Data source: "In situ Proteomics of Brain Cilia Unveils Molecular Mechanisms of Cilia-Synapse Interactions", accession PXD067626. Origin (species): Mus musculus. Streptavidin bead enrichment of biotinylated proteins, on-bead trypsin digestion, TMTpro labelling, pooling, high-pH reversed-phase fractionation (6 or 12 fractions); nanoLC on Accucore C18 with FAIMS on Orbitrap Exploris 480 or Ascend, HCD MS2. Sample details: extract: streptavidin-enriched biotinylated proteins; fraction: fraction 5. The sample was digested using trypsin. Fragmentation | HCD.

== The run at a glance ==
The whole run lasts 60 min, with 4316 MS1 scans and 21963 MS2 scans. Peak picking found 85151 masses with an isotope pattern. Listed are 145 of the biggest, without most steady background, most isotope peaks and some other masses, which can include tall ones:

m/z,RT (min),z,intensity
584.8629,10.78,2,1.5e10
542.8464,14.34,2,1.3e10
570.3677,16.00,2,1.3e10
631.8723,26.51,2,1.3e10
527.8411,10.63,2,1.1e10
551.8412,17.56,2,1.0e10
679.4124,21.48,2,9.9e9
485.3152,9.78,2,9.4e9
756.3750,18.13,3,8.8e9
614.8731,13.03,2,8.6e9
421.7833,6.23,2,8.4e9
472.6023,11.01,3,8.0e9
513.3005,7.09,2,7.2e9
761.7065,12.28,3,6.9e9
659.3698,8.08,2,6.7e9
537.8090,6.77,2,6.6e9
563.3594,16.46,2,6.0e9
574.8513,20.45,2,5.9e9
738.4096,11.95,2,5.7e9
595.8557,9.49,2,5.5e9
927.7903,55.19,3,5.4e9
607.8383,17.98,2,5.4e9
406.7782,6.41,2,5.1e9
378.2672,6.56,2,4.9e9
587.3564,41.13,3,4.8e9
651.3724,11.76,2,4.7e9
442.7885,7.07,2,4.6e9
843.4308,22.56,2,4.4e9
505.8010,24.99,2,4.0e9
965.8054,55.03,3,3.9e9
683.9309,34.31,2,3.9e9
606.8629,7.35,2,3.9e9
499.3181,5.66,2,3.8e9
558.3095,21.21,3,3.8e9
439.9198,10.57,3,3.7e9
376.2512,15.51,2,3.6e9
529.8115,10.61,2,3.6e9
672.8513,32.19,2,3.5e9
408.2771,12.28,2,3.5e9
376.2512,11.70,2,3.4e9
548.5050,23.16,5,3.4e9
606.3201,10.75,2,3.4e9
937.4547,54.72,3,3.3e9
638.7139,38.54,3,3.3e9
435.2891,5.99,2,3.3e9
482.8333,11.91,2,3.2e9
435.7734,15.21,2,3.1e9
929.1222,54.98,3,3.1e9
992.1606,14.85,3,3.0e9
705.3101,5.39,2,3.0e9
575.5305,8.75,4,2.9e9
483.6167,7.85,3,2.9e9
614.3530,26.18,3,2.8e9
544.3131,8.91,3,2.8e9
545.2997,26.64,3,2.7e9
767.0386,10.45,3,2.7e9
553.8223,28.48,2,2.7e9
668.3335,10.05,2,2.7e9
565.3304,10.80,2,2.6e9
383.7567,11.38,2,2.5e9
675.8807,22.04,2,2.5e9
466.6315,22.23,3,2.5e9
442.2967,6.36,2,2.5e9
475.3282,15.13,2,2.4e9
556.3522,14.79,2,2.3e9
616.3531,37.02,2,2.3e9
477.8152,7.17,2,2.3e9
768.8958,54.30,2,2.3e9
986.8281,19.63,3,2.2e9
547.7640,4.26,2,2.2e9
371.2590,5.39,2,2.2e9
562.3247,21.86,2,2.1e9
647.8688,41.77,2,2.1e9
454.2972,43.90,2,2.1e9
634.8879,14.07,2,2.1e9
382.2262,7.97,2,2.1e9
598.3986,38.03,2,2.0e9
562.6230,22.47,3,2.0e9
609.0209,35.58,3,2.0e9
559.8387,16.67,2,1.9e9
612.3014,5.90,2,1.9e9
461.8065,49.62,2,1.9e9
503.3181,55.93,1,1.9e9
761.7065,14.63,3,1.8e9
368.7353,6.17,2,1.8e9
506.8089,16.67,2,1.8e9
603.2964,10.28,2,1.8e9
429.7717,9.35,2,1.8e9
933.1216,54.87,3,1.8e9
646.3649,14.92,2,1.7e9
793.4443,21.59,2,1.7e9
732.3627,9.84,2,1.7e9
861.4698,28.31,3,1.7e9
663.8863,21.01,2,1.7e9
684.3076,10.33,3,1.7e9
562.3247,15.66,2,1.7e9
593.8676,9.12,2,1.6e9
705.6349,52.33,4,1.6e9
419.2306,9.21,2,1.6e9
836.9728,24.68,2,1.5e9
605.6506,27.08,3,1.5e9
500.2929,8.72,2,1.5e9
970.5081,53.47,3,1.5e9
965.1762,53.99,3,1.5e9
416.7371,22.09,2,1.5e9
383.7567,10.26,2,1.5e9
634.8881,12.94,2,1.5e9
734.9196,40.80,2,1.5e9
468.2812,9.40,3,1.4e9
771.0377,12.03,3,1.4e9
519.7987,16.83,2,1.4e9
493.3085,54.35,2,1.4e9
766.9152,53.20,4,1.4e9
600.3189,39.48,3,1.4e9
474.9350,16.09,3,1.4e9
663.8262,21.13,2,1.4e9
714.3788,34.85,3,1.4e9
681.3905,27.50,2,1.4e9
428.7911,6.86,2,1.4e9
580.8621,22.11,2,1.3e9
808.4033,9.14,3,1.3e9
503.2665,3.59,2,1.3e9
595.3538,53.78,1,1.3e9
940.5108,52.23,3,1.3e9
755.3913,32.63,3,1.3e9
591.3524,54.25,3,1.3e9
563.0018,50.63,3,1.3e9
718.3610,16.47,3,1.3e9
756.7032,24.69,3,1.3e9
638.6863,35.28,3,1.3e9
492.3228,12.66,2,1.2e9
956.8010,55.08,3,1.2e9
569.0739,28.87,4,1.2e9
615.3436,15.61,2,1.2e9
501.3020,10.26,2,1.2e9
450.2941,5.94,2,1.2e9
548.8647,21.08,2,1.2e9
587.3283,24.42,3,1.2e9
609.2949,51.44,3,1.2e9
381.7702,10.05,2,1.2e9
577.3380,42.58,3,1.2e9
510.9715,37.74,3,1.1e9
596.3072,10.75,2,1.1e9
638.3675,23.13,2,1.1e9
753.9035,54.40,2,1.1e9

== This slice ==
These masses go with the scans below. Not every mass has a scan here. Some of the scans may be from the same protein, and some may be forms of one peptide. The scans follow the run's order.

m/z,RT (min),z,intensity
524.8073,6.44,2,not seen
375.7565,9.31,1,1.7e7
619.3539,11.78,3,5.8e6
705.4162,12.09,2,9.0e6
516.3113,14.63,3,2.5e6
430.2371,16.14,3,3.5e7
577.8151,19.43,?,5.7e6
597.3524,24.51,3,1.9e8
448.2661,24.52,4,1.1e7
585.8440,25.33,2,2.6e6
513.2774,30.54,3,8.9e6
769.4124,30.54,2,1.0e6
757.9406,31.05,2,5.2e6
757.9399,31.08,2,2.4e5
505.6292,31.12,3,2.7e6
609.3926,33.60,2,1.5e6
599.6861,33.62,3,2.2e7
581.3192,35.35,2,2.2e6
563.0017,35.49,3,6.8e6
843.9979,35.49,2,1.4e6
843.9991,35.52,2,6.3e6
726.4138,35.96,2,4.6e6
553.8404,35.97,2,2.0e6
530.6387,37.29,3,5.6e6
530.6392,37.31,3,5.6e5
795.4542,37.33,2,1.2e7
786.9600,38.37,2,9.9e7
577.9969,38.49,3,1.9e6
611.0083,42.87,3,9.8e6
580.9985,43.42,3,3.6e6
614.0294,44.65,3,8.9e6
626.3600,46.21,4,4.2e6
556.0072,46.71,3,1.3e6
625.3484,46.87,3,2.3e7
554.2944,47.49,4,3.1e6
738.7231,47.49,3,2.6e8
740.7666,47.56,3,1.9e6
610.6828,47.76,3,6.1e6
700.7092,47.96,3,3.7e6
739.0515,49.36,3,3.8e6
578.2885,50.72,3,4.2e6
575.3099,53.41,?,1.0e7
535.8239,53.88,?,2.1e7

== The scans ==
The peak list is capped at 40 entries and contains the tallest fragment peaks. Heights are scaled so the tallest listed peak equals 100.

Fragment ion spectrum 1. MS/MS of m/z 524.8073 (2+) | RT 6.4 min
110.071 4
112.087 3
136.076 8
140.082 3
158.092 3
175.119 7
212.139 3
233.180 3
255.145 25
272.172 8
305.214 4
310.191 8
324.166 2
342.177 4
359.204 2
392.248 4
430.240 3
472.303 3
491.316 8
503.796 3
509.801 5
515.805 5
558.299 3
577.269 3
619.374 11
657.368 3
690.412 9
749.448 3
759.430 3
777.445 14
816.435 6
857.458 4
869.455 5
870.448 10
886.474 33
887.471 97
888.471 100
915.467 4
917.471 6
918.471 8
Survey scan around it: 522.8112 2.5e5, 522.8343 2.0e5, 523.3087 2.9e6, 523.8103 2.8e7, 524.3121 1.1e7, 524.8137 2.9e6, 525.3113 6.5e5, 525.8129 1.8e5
Marked peaks:
- y(1) +R, 175.119
- y(2) +P, 272.172
- y(3) +S, 359.204
- y(4) +A, 430.240
- y(5) +Q, 558.299
- y(6) +V, 657.368
- b(1) +[TMTpro]-S, 392.248
- b(2) +V, 491.316
- b(3) +Q, 619.374
- b(4) +A, 690.412
- b(5) +S, 777.445
- y(1)-NH3, 158.092
- y(2)-NH3, 255.145
- y(3)-NH3, 342.177
- b(5)-H2O, 759.430
- a(5), 749.448
- precursor-H2O^2+, 515.805
- imm. R-NH3, 112.087
- tag ion, 305.214
Match: [TMTpro]-SVQASPR
P(correct): 99%

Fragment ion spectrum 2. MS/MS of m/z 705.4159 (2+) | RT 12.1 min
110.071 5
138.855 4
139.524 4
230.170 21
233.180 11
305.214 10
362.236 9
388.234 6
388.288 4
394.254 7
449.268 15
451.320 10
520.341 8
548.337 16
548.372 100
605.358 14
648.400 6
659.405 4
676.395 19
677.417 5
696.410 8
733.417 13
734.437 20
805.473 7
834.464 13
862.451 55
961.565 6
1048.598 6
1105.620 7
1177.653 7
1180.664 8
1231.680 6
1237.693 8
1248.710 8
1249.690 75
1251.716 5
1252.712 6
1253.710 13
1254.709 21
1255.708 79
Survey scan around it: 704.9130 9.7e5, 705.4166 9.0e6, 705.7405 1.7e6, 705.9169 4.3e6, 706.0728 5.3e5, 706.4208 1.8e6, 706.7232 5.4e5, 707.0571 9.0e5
Marked peaks:
- y(1) +K[TMTpro], 451.320
- y(2) +P, 548.372
- y(3) +E, 677.417
- y(4) +G, 734.437
- y(5) +A, 805.473
- y(7) +VG, 961.565
- y(8) +S, 1048.598
- b(1) +[TMTpro]-G, 362.236
- b(2) +S, 449.268
- b(3) +V, 548.337
- b(4) +G, 605.358
- b(5) +A, 676.395
- b(6) +G, 733.417
- b(7) +E, 862.451
- y(3)-H2O, 659.405
- a(3), 520.341
- a(5), 648.400
- a(7), 834.464
- precursor-H2O^2+, 696.410
- tag ion, 305.214
Match: [TMTpro]-GSVGAGEPK[TMTpro]
P(correct): 99%

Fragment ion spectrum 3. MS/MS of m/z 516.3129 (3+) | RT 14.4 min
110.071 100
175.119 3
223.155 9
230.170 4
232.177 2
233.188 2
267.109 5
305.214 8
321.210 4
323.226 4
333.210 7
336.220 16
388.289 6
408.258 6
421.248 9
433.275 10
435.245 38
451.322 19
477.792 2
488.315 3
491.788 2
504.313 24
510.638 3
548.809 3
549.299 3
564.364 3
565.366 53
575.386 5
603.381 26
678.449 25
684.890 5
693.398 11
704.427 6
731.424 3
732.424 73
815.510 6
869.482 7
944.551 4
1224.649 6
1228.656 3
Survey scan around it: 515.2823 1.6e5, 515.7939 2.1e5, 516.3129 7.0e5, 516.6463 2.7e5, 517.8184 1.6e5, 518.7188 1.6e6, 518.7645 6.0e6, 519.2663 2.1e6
Marked peaks:
- y(1) +K[TMTpro], 451.322
- y(2) +N, 565.366
- y(3) +I, 678.449
- y(4) +H, 815.510
- y(4)^2+, 408.258
- y(5) +E, 944.551
- b(1) +[TMTpro]-Q, 433.275
- b(2) +A, 504.313
- b(3) +V, 603.381
- b(4) +E, 732.424
- b(5) +H, 869.482
- b(5)^2+, 435.245
- b(6)^2+ +I, 491.788
- b(7)^2+ +N, 548.809
- a(3), 575.386
- a(4), 704.427
- precursor-NH3^3+, 510.638
- internal EH, 267.109
- imm. H, 110.071
- tag ion, 305.214
Match: [TMTpro]-QAVEHINK[TMTpro]
P(correct): 99%

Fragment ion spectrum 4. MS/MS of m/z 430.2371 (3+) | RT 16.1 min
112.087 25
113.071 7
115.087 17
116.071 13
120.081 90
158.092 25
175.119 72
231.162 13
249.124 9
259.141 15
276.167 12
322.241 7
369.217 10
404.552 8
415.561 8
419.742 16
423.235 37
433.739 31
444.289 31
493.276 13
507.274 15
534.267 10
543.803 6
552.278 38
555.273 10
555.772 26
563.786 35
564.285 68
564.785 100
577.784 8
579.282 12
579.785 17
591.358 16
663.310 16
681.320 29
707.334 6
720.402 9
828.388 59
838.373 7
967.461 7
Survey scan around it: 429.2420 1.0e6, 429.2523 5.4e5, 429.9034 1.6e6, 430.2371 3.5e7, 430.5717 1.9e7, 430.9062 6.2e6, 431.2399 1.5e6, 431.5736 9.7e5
Marked peaks:
- y(1) +R, 175.119
- y(2) +T, 276.167
- y(3) +F, 423.235
- y(4) +E, 552.278
- y(5) +E, 681.320
- y(6) +F, 828.388
- b(1)^2+ +[TMTpro]-R, 231.162
- b(3)^2+ +FE, 369.217
- b(4)^2+ +E, 433.739
- b(5)^2+ +F, 507.274
- y(1)-NH3, 158.092
- y(2)-NH3, 259.141
- y(4)-H2O, 534.267
- y(5)-H2O, 663.310
- b(2)-NH3, 591.358
- b(3)-NH3, 720.402
- internal FT, 249.124
- imm. R-NH3, 112.087
- imm. F, 120.081
Match: [TMTpro]-RFEEFTR
P(correct): 99%

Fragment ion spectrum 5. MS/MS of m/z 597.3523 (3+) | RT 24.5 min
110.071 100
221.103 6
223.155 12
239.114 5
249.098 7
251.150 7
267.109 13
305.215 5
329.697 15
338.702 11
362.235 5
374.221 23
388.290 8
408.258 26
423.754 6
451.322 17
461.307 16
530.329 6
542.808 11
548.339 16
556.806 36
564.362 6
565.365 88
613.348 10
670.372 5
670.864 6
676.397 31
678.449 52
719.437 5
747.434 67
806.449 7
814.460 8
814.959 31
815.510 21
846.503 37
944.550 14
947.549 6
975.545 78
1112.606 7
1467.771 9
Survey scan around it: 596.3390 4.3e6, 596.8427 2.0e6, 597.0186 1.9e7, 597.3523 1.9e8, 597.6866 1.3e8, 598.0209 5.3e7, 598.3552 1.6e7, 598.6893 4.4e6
Compared with scan 3, this peptide measures about 243.12 Da heavier. Shared peaks include that scan's y(1), y(2), y(3), y(4), y(4)^2+ and y(5). Shifted by that mass: scan 3's b(1) to 676.397 (b(4) here), b(2) to 747.434 (b(5) here), b(3) to 846.503 (b(6) here), b(4) to 975.545 (b(7) here), b(5) to 1112.606 (b(8) here).
Marked peaks:
- y(1) +K[TMTpro], 451.322
- y(2) +N, 565.365
- y(3) +I, 678.449
- y(4) +H, 815.510
- y(4)^2+, 408.258
- y(5) +E, 944.550
- b(1) +[TMTpro]-G, 362.235
- b(2) +V, 461.307
- b(3) +S, 548.339
- b(4) +Q, 676.397
- b(5) +A, 747.434
- b(6) +V, 846.503
- b(7) +E, 975.545
- b(8) +H, 1112.606
- b(8)^2+, 556.806
- b(9)^2+ +I, 613.348
- b(10)^2+ +N, 670.372
- b(3)-H2O, 530.329
- a(5), 719.437
- a(7), 947.549
- internal HI-CO, 223.155
- internal EH-CO, 239.114
- internal EH-H2O, 249.098
- internal HI, 251.150
- internal EH, 267.109
- imm. H, 110.071
- tag ion, 305.215
Match: [TMTpro]-GVSQAVEHINK[TMTpro]
P(correct): 99%

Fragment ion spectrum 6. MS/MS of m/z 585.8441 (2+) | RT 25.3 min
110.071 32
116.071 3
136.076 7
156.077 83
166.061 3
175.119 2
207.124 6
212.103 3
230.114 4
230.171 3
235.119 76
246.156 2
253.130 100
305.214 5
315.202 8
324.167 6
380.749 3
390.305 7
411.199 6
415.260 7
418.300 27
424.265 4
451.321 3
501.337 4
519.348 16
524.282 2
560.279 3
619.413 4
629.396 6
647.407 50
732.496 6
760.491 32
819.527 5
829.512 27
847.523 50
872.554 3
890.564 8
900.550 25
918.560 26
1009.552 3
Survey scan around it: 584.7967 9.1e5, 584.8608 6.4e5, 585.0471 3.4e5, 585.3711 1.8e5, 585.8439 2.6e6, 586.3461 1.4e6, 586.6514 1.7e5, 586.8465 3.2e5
Marked peaks:
- y(1) +H, 156.077
- y(2) +P, 253.130
- y(3) +A, 324.167
- y(4) +S, 411.199
- y(5) +L, 524.282
- b(1) +[TMTpro]-I, 418.300
- b(2) +T, 519.348
- b(3) +Q, 647.407
- b(4) +L, 760.491
- b(5) +S, 847.523
- b(6) +A, 918.560
- y(2)-H2O, 235.119
- b(2)-H2O, 501.337
- b(3)-H2O, 629.396
- b(5)-H2O, 829.512
- b(6)-H2O, 900.550
- a(1), 390.305
- a(3), 619.413
- a(4), 732.496
- a(5), 819.527
- a(6), 890.564
- internal TQ-H2O, 212.103
- internal TQ, 230.114
- imm. H, 110.071
- tag ion, 305.214
Match: [TMTpro]-ITQLSAPH
P(correct): 99%

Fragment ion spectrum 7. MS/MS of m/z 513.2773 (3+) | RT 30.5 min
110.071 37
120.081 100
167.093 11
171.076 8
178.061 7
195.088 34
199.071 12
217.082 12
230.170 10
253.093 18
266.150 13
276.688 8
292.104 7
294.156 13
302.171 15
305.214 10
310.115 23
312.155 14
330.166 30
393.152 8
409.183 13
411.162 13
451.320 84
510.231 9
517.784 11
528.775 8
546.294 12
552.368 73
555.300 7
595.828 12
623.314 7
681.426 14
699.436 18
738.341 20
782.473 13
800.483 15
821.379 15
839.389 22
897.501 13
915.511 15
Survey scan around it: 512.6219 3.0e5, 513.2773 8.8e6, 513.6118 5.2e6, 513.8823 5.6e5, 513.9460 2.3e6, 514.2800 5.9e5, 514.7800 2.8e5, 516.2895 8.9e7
Marked peaks:
- y(1) +K[TMTpro], 451.320
- y(2) +T, 552.368
- y(2)^2+, 276.688
- y(3) +F, 699.436
- y(5) +TD, 915.511
- b(3) +[TMTpro]-C[Carbamidomethyl]TG, 623.314
- b(5) +TD, 839.389
- y(3)-H2O, 681.426
- y(5)-H2O, 897.501
- y(7)-NH3^2+, 528.775
- b(5)-H2O, 821.379
- internal TD-H2O, 199.071
- internal TD, 217.082
- imm. F, 120.081
- tag ion, 305.214
Match: [TMTpro]-C[Carbamidomethyl]TGTDFTK[TMTpro]
P(correct): 90%

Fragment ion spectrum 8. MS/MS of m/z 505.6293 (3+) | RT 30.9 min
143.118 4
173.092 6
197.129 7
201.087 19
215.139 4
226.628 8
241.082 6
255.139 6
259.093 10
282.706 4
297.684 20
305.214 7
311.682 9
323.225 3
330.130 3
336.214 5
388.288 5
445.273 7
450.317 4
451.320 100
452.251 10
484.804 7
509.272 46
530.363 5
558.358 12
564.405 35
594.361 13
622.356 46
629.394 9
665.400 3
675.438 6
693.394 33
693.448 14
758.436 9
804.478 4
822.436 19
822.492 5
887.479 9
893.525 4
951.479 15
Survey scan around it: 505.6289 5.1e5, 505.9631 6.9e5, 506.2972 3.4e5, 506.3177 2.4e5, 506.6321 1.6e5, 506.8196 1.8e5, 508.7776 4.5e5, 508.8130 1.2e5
Marked peaks:
- y(1) +K[TMTpro], 451.320
- y(2) +I, 564.405
- y(2)^2+, 282.706
- y(3) +E, 693.448
- y(4) +E, 822.492
- y(5) +A, 893.525
- b(1) +[TMTpro]-M[Oxidation], 452.251
- b(2) +G, 509.272
- b(3) +L, 622.356
- b(4) +A, 693.394
- b(5) +E, 822.436
- b(6) +E, 951.479
- y(3)-H2O, 675.438
- y(4)-H2O, 804.478
- b(2)-CH4SO, 445.273
- b(3)-CH4SO, 558.358
- b(4)-CH4SO, 629.394
- b(5)-CH4SO, 758.436
- b(6)-CH4SO, 887.479
- a(3), 594.361
- a(4), 665.400
- internal AE-CO, 173.092
- internal AE, 201.087
- internal EE-H2O, 241.082
- internal EE, 259.093
- internal AEE, 330.130
- tag ion, 305.214
Match: [TMTpro]-M[Oxidation]GLAEEIK[TMTpro]
P(correct): 99%

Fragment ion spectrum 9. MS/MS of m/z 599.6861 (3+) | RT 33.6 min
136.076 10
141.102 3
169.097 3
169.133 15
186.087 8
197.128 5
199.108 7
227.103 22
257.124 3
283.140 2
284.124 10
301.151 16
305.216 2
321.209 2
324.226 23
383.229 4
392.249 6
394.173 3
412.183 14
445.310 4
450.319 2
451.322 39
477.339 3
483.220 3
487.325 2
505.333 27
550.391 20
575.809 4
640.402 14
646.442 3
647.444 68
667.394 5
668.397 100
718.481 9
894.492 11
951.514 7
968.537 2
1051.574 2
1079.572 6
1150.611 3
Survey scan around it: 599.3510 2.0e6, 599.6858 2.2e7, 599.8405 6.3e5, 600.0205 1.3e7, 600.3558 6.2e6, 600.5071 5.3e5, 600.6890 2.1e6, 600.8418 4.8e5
Marked peaks:
- y(1) +K[TMTpro], 451.322
- y(2) +V, 550.391
- y(3) +P, 647.444
- y(3)^2+, 324.226
- y(4) +A, 718.481
- b(1) +[TMTpro]-S, 392.249
- b(2) +L, 505.333
- b(3) +Y, 668.397
- b(5) +PE, 894.492
- b(6) +G, 951.514
- b(7) +Q, 1079.572
- b(8) +A, 1150.611
- b(2)-H2O, 487.325
- a(2), 477.339
- a(3), 640.402
- a(7), 1051.574
- internal AP-CO, 141.102
- internal AP, 169.097
- internal PV-CO, 169.133
- internal GQ, 186.087
- internal PV, 197.128
- internal PE-CO, 199.108
- internal PE, 227.103
- internal GQA, 257.124
- internal PEG, 284.124
- internal PEGQ, 412.183
- internal PEGQA, 483.220
- imm. Y, 136.076
- tag ion, 305.216
Match: [TMTpro]-SLYPEGQAPVK[TMTpro]
P(correct): 99%

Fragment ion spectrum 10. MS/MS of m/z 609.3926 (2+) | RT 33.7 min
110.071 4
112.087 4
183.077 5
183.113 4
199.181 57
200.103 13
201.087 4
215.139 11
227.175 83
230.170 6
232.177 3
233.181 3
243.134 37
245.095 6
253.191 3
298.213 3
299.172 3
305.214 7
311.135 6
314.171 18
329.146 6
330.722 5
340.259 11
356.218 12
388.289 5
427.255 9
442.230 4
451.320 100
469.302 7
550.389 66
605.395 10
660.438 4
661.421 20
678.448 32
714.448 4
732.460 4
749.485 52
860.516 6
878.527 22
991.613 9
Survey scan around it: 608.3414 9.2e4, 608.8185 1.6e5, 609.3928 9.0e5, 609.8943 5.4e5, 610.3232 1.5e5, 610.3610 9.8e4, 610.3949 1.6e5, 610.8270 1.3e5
Marked peaks:
- y(1) +K[TMTpro], 451.320
- y(2) +V, 550.389
- y(3) +Q, 678.448
- y(4) +A, 749.485
- y(5) +E, 878.527
- y(6) +L, 991.613
- b(2) +LL, 227.175
- b(3) +L, 340.259
- b(4) +E, 469.302
- y(3)-H2O, 660.438
- y(3)-NH3, 661.421
- y(4)-NH3, 732.460
- y(5)-H2O, 860.516
- a(2), 199.181
- internal EA-H2O, 183.077
- internal AQ, 200.103
- internal EA, 201.087
- internal LE-CO, 215.139
- internal LE, 243.134
- internal AQV, 299.172
- internal EAQ-H2O, 311.135
- internal LEA, 314.171
- internal EAQ, 329.146
- internal LLE, 356.218
- internal LLEA, 427.255
- internal LEAQ, 442.230
- tag ion, 305.214
Match: LLLEAQVK[TMTpro]
P(correct): 99%

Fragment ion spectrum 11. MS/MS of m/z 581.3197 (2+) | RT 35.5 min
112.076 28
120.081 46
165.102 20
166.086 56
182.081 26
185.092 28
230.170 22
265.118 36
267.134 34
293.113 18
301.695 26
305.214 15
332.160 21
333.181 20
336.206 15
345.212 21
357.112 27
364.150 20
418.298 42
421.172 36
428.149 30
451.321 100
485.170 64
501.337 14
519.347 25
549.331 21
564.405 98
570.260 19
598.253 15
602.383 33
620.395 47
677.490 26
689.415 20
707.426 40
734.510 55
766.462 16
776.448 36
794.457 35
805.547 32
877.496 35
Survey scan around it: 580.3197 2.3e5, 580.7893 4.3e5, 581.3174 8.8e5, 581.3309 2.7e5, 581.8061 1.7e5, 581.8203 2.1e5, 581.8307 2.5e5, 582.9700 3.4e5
Marked peaks:
- y(1) +F, 166.086
- y(2) +T, 267.134
- b(1) +[TMTpro]-L, 418.298
- b(2) +T, 519.347
- b(3) +T, 620.395
- b(4) +S, 707.426
- b(2)-H2O, 501.337
- b(3)-H2O, 602.383
- b(4)-H2O, 689.415
- b(6)-H2O, 877.496
- imm. F, 120.081
- tag ion, 305.214
Match: [TMTpro]-LTTSTSTF
P(correct): 65%
Lower-ranked matches: [TMTpro]-LTTSSTTF (30%)
These differ by one swap of neighbours.

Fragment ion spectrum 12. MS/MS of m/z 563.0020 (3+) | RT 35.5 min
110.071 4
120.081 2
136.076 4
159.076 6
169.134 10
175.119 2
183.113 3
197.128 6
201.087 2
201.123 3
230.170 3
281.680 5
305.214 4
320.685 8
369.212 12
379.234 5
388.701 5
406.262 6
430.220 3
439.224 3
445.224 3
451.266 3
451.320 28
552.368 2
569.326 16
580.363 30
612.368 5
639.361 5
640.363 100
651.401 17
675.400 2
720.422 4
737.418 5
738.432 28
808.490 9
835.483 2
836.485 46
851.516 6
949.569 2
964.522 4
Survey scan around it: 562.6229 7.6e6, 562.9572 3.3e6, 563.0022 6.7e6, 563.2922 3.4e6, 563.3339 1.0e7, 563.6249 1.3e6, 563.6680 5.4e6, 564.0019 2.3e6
Marked peaks:
- y(1) +K[TMTpro], 451.320
- y(2) +E, 580.363
- y(3) +A, 651.401
- y(4) +S, 738.432
- y(5) +I, 851.516
- b(1) +[TMTpro]-T, 406.262
- b(2) +Y, 569.326
- b(3) +A, 640.363
- b(4) +P, 737.418
- b(5) +V, 836.485
- b(6) +I, 949.569
- y(2)-H2O^2+, 281.680
- y(4)-H2O, 720.422
- a(3), 612.368
- a(5), 808.490
- internal SA, 159.076
- internal PV-CO, 169.134
- internal IS-H2O, 183.113
- internal PV, 197.128
- internal AE, 201.087
- internal IS, 201.123
- imm. Y, 136.076
- tag ion, 305.214
Match: [TMTpro]-TYAPVISAEK[TMTpro]
P(correct): 99%

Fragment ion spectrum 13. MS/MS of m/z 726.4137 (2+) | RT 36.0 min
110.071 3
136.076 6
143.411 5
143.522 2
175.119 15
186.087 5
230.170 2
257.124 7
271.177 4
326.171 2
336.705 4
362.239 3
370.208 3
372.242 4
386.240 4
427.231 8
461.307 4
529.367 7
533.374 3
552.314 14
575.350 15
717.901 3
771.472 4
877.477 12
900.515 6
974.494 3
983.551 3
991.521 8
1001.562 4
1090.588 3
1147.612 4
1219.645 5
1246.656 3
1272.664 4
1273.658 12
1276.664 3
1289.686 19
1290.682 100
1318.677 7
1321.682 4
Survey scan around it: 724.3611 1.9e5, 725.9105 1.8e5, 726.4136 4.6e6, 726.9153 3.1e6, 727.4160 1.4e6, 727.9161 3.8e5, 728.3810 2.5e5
Marked peaks:
- y(1) +R, 175.119
- y(4) +TYI, 552.314
- y(7) +PVE, 877.477
- y(8) +N, 991.521
- y(9) +V, 1090.588
- b(1) +[TMTpro]-G, 362.239
- b(2) +V, 461.307
- b(3) +N, 575.350
- b(5) +PV, 771.472
- b(6) +E, 900.515
- b(7) +T, 1001.562
- y(2)-NH3, 271.177
- y(8)-NH3, 974.494
- b(7)-H2O, 983.551
- b(8)-NH3, 1147.612
- precursor-NH3^2+, 717.901
- internal PVE, 326.171
- imm. Y, 136.076
Match: [TMTpro]-GVNPVETYIR
P(correct): 99%

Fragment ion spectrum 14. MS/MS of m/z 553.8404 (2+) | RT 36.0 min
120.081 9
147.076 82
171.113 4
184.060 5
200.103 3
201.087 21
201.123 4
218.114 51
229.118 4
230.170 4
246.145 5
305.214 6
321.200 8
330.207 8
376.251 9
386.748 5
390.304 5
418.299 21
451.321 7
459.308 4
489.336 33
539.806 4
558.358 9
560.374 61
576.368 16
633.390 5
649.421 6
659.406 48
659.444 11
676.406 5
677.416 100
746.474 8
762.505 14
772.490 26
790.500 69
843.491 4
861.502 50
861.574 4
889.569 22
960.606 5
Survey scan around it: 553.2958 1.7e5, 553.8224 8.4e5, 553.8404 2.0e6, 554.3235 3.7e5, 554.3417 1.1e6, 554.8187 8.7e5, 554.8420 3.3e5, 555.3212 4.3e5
Marked peaks:
- y(1) +Q, 147.076
- y(2) +A, 218.114
- b(1) +[TMTpro]-I, 418.299
- b(2) +A, 489.336
- b(3) +S, 576.368
- b(4) +T, 677.416
- b(5) +I, 790.500
- b(6) +V, 889.569
- b(7) +A, 960.606
- y(2)-H2O, 200.103
- y(2)-NH3, 201.087
- b(3)-H2O, 558.358
- b(4)-H2O, 659.406
- b(5)-H2O, 772.490
- a(1), 390.304
- a(4), 649.421
- a(5), 762.505
- a(6), 861.574
- internal VA, 171.113
- tag ion, 305.214
Match: [TMTpro]-IASTIVAQ
P(correct): 99%

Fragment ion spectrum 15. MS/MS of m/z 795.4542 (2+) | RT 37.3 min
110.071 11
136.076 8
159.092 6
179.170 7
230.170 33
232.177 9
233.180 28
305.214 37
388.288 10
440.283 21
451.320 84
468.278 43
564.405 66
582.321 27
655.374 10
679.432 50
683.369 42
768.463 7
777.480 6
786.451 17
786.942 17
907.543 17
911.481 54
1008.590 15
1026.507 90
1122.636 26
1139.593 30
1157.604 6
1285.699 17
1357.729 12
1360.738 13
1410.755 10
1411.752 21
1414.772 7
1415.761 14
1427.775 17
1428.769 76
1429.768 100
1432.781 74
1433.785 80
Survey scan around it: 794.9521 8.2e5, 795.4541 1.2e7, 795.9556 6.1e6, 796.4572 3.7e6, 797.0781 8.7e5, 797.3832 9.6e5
Marked peaks:
- y(1) +K[TMTpro], 451.320
- y(2) +L, 564.405
- y(3) +D, 679.432
- y(5) +ID, 907.543
- y(6) +T, 1008.590
- y(7) +N, 1122.636
- b(1) +[TMTpro]-Y, 468.278
- b(2) +N, 582.321
- b(3) +T, 683.369
- b(5) +ID, 911.481
- b(6) +D, 1026.507
- b(7) +L, 1139.593
- a(1), 440.283
- a(3), 655.374
- precursor-H2O^2+, 786.451
- precursor-NH3^2+, 786.942
- imm. Y, 136.076
- tag ion, 305.214
Match: [TMTpro]-YNTIDDLK[TMTpro]
P(correct): 99%

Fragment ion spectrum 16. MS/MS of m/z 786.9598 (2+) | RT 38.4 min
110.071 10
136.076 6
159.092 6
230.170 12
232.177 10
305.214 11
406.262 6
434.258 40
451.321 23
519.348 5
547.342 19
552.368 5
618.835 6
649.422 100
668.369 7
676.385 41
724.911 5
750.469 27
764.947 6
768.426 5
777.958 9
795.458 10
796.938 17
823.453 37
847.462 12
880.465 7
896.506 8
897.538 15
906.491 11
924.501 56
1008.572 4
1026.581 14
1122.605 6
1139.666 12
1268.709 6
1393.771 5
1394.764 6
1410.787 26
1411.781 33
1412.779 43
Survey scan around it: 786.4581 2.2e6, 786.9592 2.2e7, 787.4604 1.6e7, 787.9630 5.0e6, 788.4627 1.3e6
Marked peaks:
- y(1) +K[TMTpro], 451.321
- y(2) +T, 552.368
- y(3) +P, 649.422
- y(4) +T, 750.469
- y(5) +F, 897.538
- y(6) +E, 1026.581
- y(7) +I, 1139.666
- b(1) +[TMTpro]-E, 434.258
- b(2) +I, 547.342
- b(3) +E, 676.385
- b(4) +F, 823.453
- b(5) +T, 924.501
- b(7) +PT, 1122.605
- y(6)-H2O, 1008.572
- b(5)-H2O, 906.491
- a(1), 406.262
- a(2), 519.348
- a(4), 795.458
- a(5), 896.506
- precursor-H2O^2+, 777.958
- tag ion, 305.214
Match: [TMTpro]-EIEFTPTK[TMTpro]
P(correct): 99%

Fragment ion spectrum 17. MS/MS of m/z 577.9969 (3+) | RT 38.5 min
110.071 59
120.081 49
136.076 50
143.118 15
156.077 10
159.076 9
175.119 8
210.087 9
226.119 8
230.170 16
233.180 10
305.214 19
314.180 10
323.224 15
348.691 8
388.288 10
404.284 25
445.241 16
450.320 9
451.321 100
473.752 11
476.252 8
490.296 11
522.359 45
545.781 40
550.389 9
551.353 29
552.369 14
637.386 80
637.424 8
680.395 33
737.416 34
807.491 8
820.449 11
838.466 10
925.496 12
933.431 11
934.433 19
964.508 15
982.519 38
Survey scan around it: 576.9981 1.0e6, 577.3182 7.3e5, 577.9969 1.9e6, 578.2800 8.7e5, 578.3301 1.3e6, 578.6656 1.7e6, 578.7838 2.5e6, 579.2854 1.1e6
Marked peaks:
- y(1) +K[TMTpro], 451.321
- y(2) +A, 522.359
- y(3) +D, 637.386
- y(5) +GI, 807.491
- b(1) +[TMTpro]-V, 404.284
- b(2) +F, 551.353
- b(3) +E, 680.395
- b(4) +G, 737.416
- b(5) +T, 838.466
- b(6) +S, 925.496
- b(7) +G, 982.519
- b(5)-H2O, 820.449
- b(7)-H2O, 964.508
- internal GT, 159.076
- imm. F, 120.081
- tag ion, 305.214
Match: [TMTpro]-VFEGTSGIDAK[TMTpro]
P(correct): 99%

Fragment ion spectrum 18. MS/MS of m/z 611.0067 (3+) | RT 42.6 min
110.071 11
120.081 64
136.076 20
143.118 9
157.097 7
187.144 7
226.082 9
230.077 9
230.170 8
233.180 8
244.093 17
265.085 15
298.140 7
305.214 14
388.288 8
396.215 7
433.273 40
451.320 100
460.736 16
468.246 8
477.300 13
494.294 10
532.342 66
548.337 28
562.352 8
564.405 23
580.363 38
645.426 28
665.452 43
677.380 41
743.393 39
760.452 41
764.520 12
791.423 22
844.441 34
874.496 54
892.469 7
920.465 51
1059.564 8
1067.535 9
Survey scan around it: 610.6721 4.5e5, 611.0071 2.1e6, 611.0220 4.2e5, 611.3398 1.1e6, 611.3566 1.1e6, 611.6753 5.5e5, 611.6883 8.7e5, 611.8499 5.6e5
Marked peaks:
- y(1) +K[TMTpro], 451.320
- y(2) +E, 580.363
- y(3) +M[Dioxidation], 743.393
- y(4) +T, 844.441
- b(1) +[TMTpro]-Q, 433.273
- b(2) +V, 532.342
- b(3) +L, 645.426
- b(4) +D, 760.452
- b(5) +N, 874.496
- y(2)-H2O, 562.352
- internal DN, 230.077
- internal TM[Dioxidation], 265.085
- tag ion, 305.214
Match: [TMTpro]-QVLDNLTM[Dioxidation]EK[TMTpro]
P(correct): 90%

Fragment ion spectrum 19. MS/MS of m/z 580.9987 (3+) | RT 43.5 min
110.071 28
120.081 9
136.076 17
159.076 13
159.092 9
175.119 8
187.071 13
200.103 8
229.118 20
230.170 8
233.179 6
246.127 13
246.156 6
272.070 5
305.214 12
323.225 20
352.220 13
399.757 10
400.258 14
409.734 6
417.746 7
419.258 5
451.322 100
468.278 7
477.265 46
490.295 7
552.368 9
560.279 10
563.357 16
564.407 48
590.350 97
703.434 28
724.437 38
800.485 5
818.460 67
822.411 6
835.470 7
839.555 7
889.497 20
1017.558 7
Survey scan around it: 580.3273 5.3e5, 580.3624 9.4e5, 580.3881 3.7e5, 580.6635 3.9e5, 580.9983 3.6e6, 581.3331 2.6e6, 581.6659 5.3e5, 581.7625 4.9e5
Marked peaks:
- y(1) +K[TMTpro], 451.322
- y(2) +L, 564.407
- y(3) +C[Carbamidomethyl], 724.437
- b(2) +[TMTpro]-GD, 477.265
- b(3) +I, 590.350
- b(4) +L, 703.434
- b(5) +D, 818.460
- b(6) +A, 889.497
- b(7) +Q, 1017.558
- y(4)-NH3, 835.470
- internal DA-CO, 159.076
- internal DA, 187.071
- internal AQ, 200.103
- internal DI, 229.118
- tag ion, 305.214
Match: [TMTpro]-GDILDAQC[Carbamidomethyl]LK[TMTpro]
P(correct): 99%

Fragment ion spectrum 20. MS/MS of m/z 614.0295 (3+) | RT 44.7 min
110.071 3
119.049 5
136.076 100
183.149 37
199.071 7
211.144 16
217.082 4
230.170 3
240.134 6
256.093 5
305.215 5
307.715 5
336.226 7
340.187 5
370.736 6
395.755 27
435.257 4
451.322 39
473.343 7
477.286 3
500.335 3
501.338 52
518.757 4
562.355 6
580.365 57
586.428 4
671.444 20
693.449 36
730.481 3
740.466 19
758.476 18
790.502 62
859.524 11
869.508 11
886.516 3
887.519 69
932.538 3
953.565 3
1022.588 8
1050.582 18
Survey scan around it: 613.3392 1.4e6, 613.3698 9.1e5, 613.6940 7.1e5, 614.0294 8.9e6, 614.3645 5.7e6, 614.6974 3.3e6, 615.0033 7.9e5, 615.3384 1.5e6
Marked peaks:
- y(1) +K[TMTpro], 451.322
- y(2) +E, 580.365
- y(3) +L, 693.449
- y(4) +P, 790.502
- y(4)^2+, 395.755
- y(5) +Y, 953.565
- y(5)^2+, 477.286
- b(2) +[TMTpro]-PV, 501.338
- b(4) +IG, 671.444
- b(5) +S, 758.476
- b(6) +E, 887.519
- b(7) +Y, 1050.582
- y(2)-H2O, 562.355
- b(5)-H2O, 740.466
- b(6)-H2O, 869.508
- a(2), 473.343
- a(3), 586.428
- a(5), 730.481
- a(6), 859.524
- a(7), 1022.588
- internal PL-CO, 183.149
- internal SE-H2O, 199.071
- internal PL, 211.144
- internal SE, 217.082
- internal PLE, 340.187
- imm. Y, 136.076
- tag ion, 305.215
Match: [TMTpro]-PVIGSEYPLEK[TMTpro]
P(correct): 99%

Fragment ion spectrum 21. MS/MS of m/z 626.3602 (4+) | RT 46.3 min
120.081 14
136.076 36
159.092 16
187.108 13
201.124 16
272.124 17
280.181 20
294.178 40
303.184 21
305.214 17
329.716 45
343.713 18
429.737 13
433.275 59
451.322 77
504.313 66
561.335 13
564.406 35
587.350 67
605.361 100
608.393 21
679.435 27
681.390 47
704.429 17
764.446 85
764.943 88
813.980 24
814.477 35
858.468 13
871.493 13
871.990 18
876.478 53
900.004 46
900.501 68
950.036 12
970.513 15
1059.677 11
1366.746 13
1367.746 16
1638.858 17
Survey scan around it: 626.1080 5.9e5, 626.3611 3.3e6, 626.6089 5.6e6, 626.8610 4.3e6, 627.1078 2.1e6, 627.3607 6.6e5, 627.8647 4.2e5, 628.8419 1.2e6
Marked peaks:
- y(1) +K[TMTpro], 451.322
- y(2) +L, 564.406
- y(3) +D, 679.435
- y(7), 1059.677
- y(8)^2+ +R, 608.393
- y(11)^2+ +NT[Dehydrated]D, 764.446
- y(12)^2+ +V, 813.980
- y(13)^2+ +D, 871.493
- y(14)^2+ +G, 900.004
- b(1) +[TMTpro]-Q, 433.275
- b(2) +A, 504.313
- b(3) +T, 605.361
- b(4) +V, 704.429
- b(6) +GD, 876.478
- b(3)-H2O, 587.350
- b(6)-H2O, 858.468
- internal TV, 201.124
- internal VGD, 272.124
- tag ion, 305.214
- y(11)^2+ isotope, 764.943
- y(12)^2+ isotope, 814.477
- y(13)^2+ isotope, 871.990
- y(14)^2+ isotope, 900.501
Match: [TMTpro]-QATVGDVNT[Dehydrated]DRPGLLDLK[TMTpro]
P(correct): 55%
Lower-ranked matches: [TMTpro]-QATVGDVNTD[Dehydrated]RPGLLDLK[TMTpro] (30%)
Localization is not certain.

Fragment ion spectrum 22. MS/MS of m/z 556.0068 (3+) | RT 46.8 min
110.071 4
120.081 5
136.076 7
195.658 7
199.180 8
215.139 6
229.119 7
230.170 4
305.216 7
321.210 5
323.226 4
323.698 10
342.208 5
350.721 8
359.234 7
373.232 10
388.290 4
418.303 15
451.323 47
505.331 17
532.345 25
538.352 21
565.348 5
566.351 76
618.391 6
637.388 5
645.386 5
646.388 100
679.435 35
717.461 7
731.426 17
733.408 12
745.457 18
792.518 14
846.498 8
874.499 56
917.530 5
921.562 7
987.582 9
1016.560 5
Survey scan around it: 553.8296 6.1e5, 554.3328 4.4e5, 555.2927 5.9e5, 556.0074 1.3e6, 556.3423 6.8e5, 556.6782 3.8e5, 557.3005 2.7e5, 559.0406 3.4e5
Marked peaks:
- y(1) +K[TMTpro], 451.323
- y(2) +D, 566.351
- y(3) +L, 679.435
- y(4) +L, 792.518
- y(5) +E, 921.562
- b(1) +[TMTpro]-I, 418.303
- b(2) +N, 532.345
- b(3) +N, 646.388
- b(4) +V, 745.457
- b(5) +E, 874.499
- b(6) +L, 987.582
- a(3), 618.391
- a(4), 717.461
- internal VE, 229.119
- tag ion, 305.216
Match: [TMTpro]-INNVELLDK[TMTpro]
P(correct): 99%

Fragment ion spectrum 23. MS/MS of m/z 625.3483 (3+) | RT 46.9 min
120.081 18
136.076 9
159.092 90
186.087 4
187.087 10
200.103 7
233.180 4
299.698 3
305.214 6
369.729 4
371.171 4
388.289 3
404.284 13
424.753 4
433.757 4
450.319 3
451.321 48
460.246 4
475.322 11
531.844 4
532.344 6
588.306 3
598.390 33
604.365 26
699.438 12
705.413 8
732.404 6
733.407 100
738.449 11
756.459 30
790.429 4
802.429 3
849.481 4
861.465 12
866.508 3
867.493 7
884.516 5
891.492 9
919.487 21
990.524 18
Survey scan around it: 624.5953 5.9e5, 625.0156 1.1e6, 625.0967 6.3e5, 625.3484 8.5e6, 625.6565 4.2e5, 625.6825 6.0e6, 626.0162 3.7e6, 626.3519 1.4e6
Marked peaks:
- y(1) +K[TMTpro], 451.321
- y(2) +F, 598.390
- y(2)^2+, 299.698
- y(3) +T, 699.438
- y(4) +G, 756.459
- y(5) +Q, 884.516
- b(1) +[TMTpro]-V, 404.284
- b(2) +A, 475.322
- b(3) +E, 604.365
- b(4) +E, 733.407
- b(5) +W, 919.487
- b(6) +A, 990.524
- y(4)-H2O, 738.449
- y(4)-H2O^2+, 369.729
- y(5)-H2O, 866.508
- y(5)-NH3, 867.493
- y(5)-H2O^2+, 433.757
- a(4), 705.413
- a(5), 891.492
- internal QG, 186.087
- internal AQ, 200.103
- imm. F, 120.081
- imm. W, 159.092
- tag ion, 305.214
Match: [TMTpro]-VAEEWAQGTFK[TMTpro]
P(correct): 99%

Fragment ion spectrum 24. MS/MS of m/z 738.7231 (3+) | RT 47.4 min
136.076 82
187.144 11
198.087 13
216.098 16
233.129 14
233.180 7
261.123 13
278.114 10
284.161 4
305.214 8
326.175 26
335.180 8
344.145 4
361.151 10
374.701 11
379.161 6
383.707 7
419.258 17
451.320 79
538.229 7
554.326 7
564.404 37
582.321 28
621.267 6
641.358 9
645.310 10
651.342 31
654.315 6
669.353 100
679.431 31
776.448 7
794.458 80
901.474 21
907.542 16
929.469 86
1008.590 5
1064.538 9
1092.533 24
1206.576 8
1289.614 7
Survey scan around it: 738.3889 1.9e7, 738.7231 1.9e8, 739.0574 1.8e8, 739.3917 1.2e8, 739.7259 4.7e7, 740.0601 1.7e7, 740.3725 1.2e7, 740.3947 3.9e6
Against scan 15, the neutral mass is about 624.25 Da heavier. Recurring here: scan 15's y(1), y(2), y(3), y(5) and y(6). Moved by the same mass: that scan's b(1) to 1092.533 (b(6) here), b(2) to 1206.576 (b(7) here).
Marked peaks:
- y(1) +K[TMTpro], 451.320
- y(2) +L, 564.404
- y(3) +D, 679.431
- y(4) +D, 794.458
- y(5) +I, 907.542
- y(6) +T, 1008.590
- b(1) +[TMTpro]-N, 419.258
- b(2) +Y, 582.321
- b(3) +S, 669.353
- b(5) +PY, 929.469
- b(6) +Y, 1092.533
- b(7) +N, 1206.576
- y(4)-H2O, 776.448
- b(3)-H2O, 651.342
- b(8)-H2O, 1289.614
- a(2), 554.326
- a(3), 641.358
- a(5), 901.474
- a(6), 1064.538
- internal NT-H2O, 198.087
- internal NT, 216.098
- internal PY-CO, 233.129
- internal PY, 261.123
- internal YN, 278.114
- internal IDD, 344.145
- internal YNT-H2O, 361.151
- internal YNT, 379.161
- internal PYYN, 538.229
- imm. Y, 136.076
- tag ion, 305.214
Match: [TMTpro]-NYSPYYNTIDDLK[TMTpro]
P(correct): 99%

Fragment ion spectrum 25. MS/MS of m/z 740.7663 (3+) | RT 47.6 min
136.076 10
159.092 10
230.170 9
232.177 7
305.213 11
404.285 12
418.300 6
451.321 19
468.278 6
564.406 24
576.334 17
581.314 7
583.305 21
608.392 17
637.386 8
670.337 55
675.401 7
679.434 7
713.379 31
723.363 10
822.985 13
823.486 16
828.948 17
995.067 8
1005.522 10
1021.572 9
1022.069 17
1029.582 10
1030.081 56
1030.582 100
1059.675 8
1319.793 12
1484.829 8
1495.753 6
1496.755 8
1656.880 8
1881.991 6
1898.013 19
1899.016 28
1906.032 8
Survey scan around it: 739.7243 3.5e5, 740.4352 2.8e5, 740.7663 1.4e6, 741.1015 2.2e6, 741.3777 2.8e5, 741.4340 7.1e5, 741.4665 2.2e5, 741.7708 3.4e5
Marked peaks:
- y(1) +K[TMTpro], 451.321
- y(2) +L, 564.406
- y(3) +D, 679.434
- y(7), 1059.675
- y(8)^2+ +R, 608.392
- y(12)^2+, 822.985
- b(1) +[TMTpro]-V, 404.285
- b(3) +GD, 576.334
- b(4) +V, 675.401
- b(7) +NTD, 1005.522
- b(8)^2+ +R, 581.314
- b(13), 1656.880
- b(13)^2+, 828.948
- tag ion, 305.213
- y(12)^2+ isotope, 823.486
Match: [TMTpro]-VGDVNTDRPGLLDLK[TMTpro]
P(correct): 99%

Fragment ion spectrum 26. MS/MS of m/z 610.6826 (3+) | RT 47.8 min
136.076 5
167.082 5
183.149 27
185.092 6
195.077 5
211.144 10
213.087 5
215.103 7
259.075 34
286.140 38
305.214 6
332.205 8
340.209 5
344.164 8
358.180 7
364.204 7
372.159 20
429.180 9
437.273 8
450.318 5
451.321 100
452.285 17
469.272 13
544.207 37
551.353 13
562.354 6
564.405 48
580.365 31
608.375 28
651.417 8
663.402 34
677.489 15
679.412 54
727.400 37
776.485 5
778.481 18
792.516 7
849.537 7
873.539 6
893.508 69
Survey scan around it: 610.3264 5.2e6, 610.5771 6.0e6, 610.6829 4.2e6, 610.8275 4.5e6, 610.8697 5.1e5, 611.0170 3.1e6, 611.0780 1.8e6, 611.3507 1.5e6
Marked peaks:
- y(1) +K[TMTpro], 451.321
- y(2) +E, 580.365
- y(3) +M[Oxidation], 727.400
- y(3)^2+, 364.204
- y(5)^2+ +PI, 469.272
- b(1) +[TMTpro]-F, 452.285
- b(2) +V, 551.353
- b(3) +G, 608.375
- b(4) +A, 679.412
- b(5) +V, 778.481
- b(6) +D, 893.508
- y(2)-H2O, 562.354
- y(3)-CH4SO, 663.402
- y(3)-CH4SO^2+, 332.205
- y(4)-CH4SO, 776.485
- y(5)-CH4SO, 873.539
- y(5)-CH4SO^2+, 437.273
- a(4), 651.417
- internal PI-CO, 183.149
- internal DP-CO, 185.092
- internal PI, 211.144
- internal DP, 213.087
- internal VD, 215.103
- internal AVD, 286.140
- internal PIM[Oxidation], 358.180
- tag ion, 305.214
Match: [TMTpro]-FVGAVDPIM[Oxidation]EK[TMTpro]
P(correct): 99%

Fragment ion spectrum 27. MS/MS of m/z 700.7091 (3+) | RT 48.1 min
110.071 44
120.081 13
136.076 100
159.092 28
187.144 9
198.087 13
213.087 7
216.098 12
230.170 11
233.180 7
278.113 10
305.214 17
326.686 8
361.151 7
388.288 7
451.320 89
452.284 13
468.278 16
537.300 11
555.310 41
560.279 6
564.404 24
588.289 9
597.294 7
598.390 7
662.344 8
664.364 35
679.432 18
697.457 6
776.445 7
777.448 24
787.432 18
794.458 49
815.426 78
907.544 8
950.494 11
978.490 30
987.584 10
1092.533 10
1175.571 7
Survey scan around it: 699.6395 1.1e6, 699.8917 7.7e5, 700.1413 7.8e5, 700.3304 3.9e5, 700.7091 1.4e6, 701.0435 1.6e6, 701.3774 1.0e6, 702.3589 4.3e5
Compared with scan 24, the neutral mass is about 114.04 Da lighter. Shared peaks include scan 24's y(1), y(2), y(3), y(4) and y(5). Shifted by that mass: scan 24's b(2) to 468.278 (b(1) here), b(3) to 555.310 (b(2) here), b(5) to 815.426 (b(4) here), b(6) to 978.490 (b(5) here), b(7) to 1092.533 (b(6) here).
Marked peaks:
- y(1) +K[TMTpro], 451.320
- y(2) +L, 564.404
- y(3) +D, 679.432
- y(4) +D, 794.458
- y(5) +I, 907.544
- b(1) +[TMTpro]-Y, 468.278
- b(2) +S, 555.310
- b(4) +PY, 815.426
- b(5) +Y, 978.490
- b(6) +N, 1092.533
- y(4)-H2O, 776.445
- b(2)-H2O, 537.300
- b(7)-H2O, 1175.571
- a(4), 787.432
- a(5), 950.494
- internal NT-H2O, 198.087
- internal NT, 216.098
- internal YN, 278.113
- imm. Y, 136.076
- tag ion, 305.214
Match: [TMTpro]-YSPYYNTIDDLK[TMTpro]
P(correct): 99%

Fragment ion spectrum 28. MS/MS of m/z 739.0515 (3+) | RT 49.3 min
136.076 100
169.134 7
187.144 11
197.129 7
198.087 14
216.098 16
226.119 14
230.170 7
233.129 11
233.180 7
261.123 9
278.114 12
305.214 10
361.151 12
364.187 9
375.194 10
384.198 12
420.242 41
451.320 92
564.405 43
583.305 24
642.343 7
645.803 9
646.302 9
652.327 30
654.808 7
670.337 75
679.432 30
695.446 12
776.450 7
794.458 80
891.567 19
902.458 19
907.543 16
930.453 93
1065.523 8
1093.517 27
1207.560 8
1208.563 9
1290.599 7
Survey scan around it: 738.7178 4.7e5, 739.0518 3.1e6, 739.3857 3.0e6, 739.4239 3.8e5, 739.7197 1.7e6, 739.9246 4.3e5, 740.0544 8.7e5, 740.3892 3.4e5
Against scan 24, the neutral mass is about 0.99 Da heavier. The peaks in common include scan 24's y(1), y(2), y(3), y(4) and y(5). Shifted by that mass: that scan's b(1) to 420.242, b(2) to 583.305, b(3) to 670.337, b(5) to 930.453, b(6) to 1093.517.
Marked peaks:
- y(1) +K[TMTpro], 451.320
- y(2) +L, 564.405
- y(3) +D, 679.432
- y(4) +D, 794.458
- y(5) +I, 907.543
- b(1) +[TMTpro]-N[Deamidated], 420.242
- b(2) +Y, 583.305
- b(3) +S, 670.337
- b(5) +PY, 930.453
- b(6) +Y, 1093.517
- b(7) +N, 1207.560
- y(4)-H2O, 776.450
- b(3)-H2O, 652.327
- b(8)-H2O, 1290.599
- a(3), 642.343
- a(5), 902.458
- a(6), 1065.523
- internal NT-H2O, 198.087
- internal NT, 216.098
- internal PY-CO, 233.129
- internal PY, 261.123
- internal YN, 278.114
- imm. Y, 136.076
- tag ion, 305.214
- b(7) isotope, 1208.563
Match: [TMTpro]-N[Deamidated]YSPYYNTIDDLK[TMTpro]
P(correct): 99%

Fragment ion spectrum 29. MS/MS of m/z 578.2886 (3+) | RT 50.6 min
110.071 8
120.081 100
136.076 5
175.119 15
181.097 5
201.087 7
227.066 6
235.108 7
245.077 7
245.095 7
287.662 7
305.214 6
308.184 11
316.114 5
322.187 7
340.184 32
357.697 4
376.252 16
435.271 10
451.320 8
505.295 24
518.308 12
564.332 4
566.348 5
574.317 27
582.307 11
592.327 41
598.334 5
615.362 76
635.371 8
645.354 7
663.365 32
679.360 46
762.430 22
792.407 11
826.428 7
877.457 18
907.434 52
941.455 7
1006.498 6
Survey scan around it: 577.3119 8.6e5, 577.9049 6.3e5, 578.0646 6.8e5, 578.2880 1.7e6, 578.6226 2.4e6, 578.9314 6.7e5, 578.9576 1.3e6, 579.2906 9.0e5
Marked peaks:
- y(1) +R, 175.119
- y(2) +F, 322.187
- y(3) +L, 435.271
- y(4) +M[Oxidation], 582.307
- y(5) +P, 679.360
- y(5)^2+, 340.184
- y(6) +F, 826.428
- y(7) +D, 941.455
- b(1) +[TMTpro]-A, 376.252
- b(2) +E, 505.295
- b(3) +S, 592.327
- b(4) +A, 663.365
- b(5) +E, 792.407
- b(6) +D, 907.434
- y(4)-CH4SO, 518.308
- y(5)-CH4SO, 615.362
- y(5)-CH4SO^2+, 308.184
- y(6)-CH4SO, 762.430
- y(7)-CH4SO, 877.457
- y(8)-CH4SO, 1006.498
- b(3)-H2O, 574.317
- b(4)-H2O, 645.354
- a(3), 564.332
- a(4), 635.371
- internal AE, 201.087
- internal ED-H2O, 227.066
- internal ED, 245.077
- internal PM[Oxidation], 245.095
- internal AED, 316.114
- imm. F, 120.081
- tag ion, 305.214
Match: [TMTpro]-AESAEDFPM[Oxidation]LFR
P(correct): 99%

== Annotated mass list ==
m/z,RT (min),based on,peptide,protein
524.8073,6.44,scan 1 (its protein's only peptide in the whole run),[TMTpro]-SVQASPR,Susd2 (rests on one peptide)
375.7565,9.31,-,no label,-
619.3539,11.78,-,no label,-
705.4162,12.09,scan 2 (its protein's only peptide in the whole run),[TMTpro]-GSVGAGEPK[TMTpro],"TTR of Bos taurus, a contaminant (rests on one peptide)"
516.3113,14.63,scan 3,[TMTpro]-QAVEHINK[TMTpro],Eno1
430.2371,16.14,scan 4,[TMTpro]-RFEEFTR,Acacb
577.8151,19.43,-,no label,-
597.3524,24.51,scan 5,[TMTpro]-GVSQAVEHINK[TMTpro],Eno1
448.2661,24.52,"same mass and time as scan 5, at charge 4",[TMTpro]-GVSQAVEHINK[TMTpro],Eno1
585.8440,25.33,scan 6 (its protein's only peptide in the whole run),[TMTpro]-ITQLSAPH,Aldh8a1 (rests on one peptide)
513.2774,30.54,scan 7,[TMTpro]-C[Carbamidomethyl]TGTDFTK[TMTpro],Farsb
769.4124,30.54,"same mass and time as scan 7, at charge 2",[TMTpro]-C[Carbamidomethyl]TGTDFTK[TMTpro],Farsb
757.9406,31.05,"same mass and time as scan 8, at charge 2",[TMTpro]-M[Oxidation]GLAEEIK[TMTpro],Acacb
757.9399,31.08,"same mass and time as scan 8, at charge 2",[TMTpro]-M[Oxidation]GLAEEIK[TMTpro],Acacb
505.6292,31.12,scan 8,[TMTpro]-M[Oxidation]GLAEEIK[TMTpro],Acacb
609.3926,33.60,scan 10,LLLEAQVK[TMTpro],Acacb
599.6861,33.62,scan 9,[TMTpro]-SLYPEGQAPVK[TMTpro],Tagln2
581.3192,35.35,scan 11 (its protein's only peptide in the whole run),[TMTpro]-LTTSTSTF (uncertain),"Bnip3, if the peptide is right (rests on one peptide)"
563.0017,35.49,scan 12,[TMTpro]-TYAPVISAEK[TMTpro],Tuba1b (or a close relative)
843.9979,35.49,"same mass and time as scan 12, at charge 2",[TMTpro]-TYAPVISAEK[TMTpro],Tuba1b (or a close relative)
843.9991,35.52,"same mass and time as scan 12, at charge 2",[TMTpro]-TYAPVISAEK[TMTpro],Tuba1b (or a close relative)
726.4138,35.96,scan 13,[TMTpro]-GVNPVETYIR,Cryz
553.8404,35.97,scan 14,[TMTpro]-IASTIVAQ,Acacb
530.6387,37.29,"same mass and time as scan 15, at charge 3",[TMTpro]-YNTIDDLK[TMTpro],"KRT9 of Homo sapiens (or a close relative), a contaminant"
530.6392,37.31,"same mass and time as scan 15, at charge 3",[TMTpro]-YNTIDDLK[TMTpro],"KRT9 of Homo sapiens (or a close relative), a contaminant"
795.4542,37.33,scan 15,[TMTpro]-YNTIDDLK[TMTpro],"KRT9 of Homo sapiens (or a close relative), a contaminant"
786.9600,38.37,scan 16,[TMTpro]-EIEFTPTK[TMTpro],Acacb
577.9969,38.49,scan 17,[TMTpro]-VFEGTSGIDAK[TMTpro],Atp6v1b2
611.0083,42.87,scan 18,[TMTpro]-QVLDNLTM[Dioxidation]EK[TMTpro],"KRT9 of Homo sapiens (or a close relative), a contaminant"
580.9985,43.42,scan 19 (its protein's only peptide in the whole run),[TMTpro]-GDILDAQC[Carbamidomethyl]LK[TMTpro],Hsd3b4 (or a close relative) (rests on one peptide)
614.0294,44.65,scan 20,[TMTpro]-PVIGSEYPLEK[TMTpro],Cryz
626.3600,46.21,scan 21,[TMTpro]-QATVGDVNT[Dehydrated]DRPGLLDLK[TMTpro] (site uncertain),Dbi
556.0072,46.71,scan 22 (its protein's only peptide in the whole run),[TMTpro]-INNVELLDK[TMTpro],Pard3b (rests on one peptide)
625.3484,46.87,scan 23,[TMTpro]-VAEEWAQGTFK[TMTpro],Asl
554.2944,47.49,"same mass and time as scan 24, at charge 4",[TMTpro]-NYSPYYNTIDDLK[TMTpro],"KRT9 of Homo sapiens (or a close relative), a contaminant"
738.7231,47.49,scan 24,[TMTpro]-NYSPYYNTIDDLK[TMTpro],"KRT9 of Homo sapiens (or a close relative), a contaminant"
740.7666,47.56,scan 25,[TMTpro]-VGDVNTDRPGLLDLK[TMTpro],Dbi
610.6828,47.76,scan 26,[TMTpro]-FVGAVDPIM[Oxidation]EK[TMTpro],Asl
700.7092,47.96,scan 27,[TMTpro]-YSPYYNTIDDLK[TMTpro],"KRT9 of Homo sapiens (or a close relative), a contaminant"
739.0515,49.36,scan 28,[TMTpro]-N[Deamidated]YSPYYNTIDDLK[TMTpro],"KRT9 of Homo sapiens (or a close relative), a contaminant"
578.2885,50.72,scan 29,[TMTpro]-AESAEDFPM[Oxidation]LFR,Acacb
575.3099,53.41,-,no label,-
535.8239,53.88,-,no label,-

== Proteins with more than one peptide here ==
- Scans 3 and 5: 2 peptides of Alpha-enolase (Eno1, P17182). These scans cover residues 61-71 of its 434 residues.
- Scans 4, 8, 10, 14, 16 and 29: 6 peptides of Acetyl-CoA carboxylase 2 (Acacb, E9Q4Z2). These scans cover residues 376-383, 457-468, 1364-1370, 1825-1832, 2023-2030 and 2323-2330 of its 2448 residues.
- Scans 13 and 20: 2 peptides of Quinone oxidoreductase (Cryz, P47199). These scans cover residues 46-55 and 299-309 of its 331 residues.
- Scans 15, 18, 24, 27 and 28: 4 peptides of Keratin, type I cytoskeletal 9 (KRT9, P35527, Homo sapiens), a common contaminant. These scans cover residues 200-212 and 262-271 of its 623 residues.
- Scans 21 and 25: 2 peptides of Acyl-CoA-binding protein (Dbi, P31786). These scans cover residues 34-51 of its 87 residues.
- Scans 23 and 26: 2 peptides of Argininosuccinate lyase (Asl, Q91YI0). These scans cover residues 13-23 and 70-80 of its 464 residues.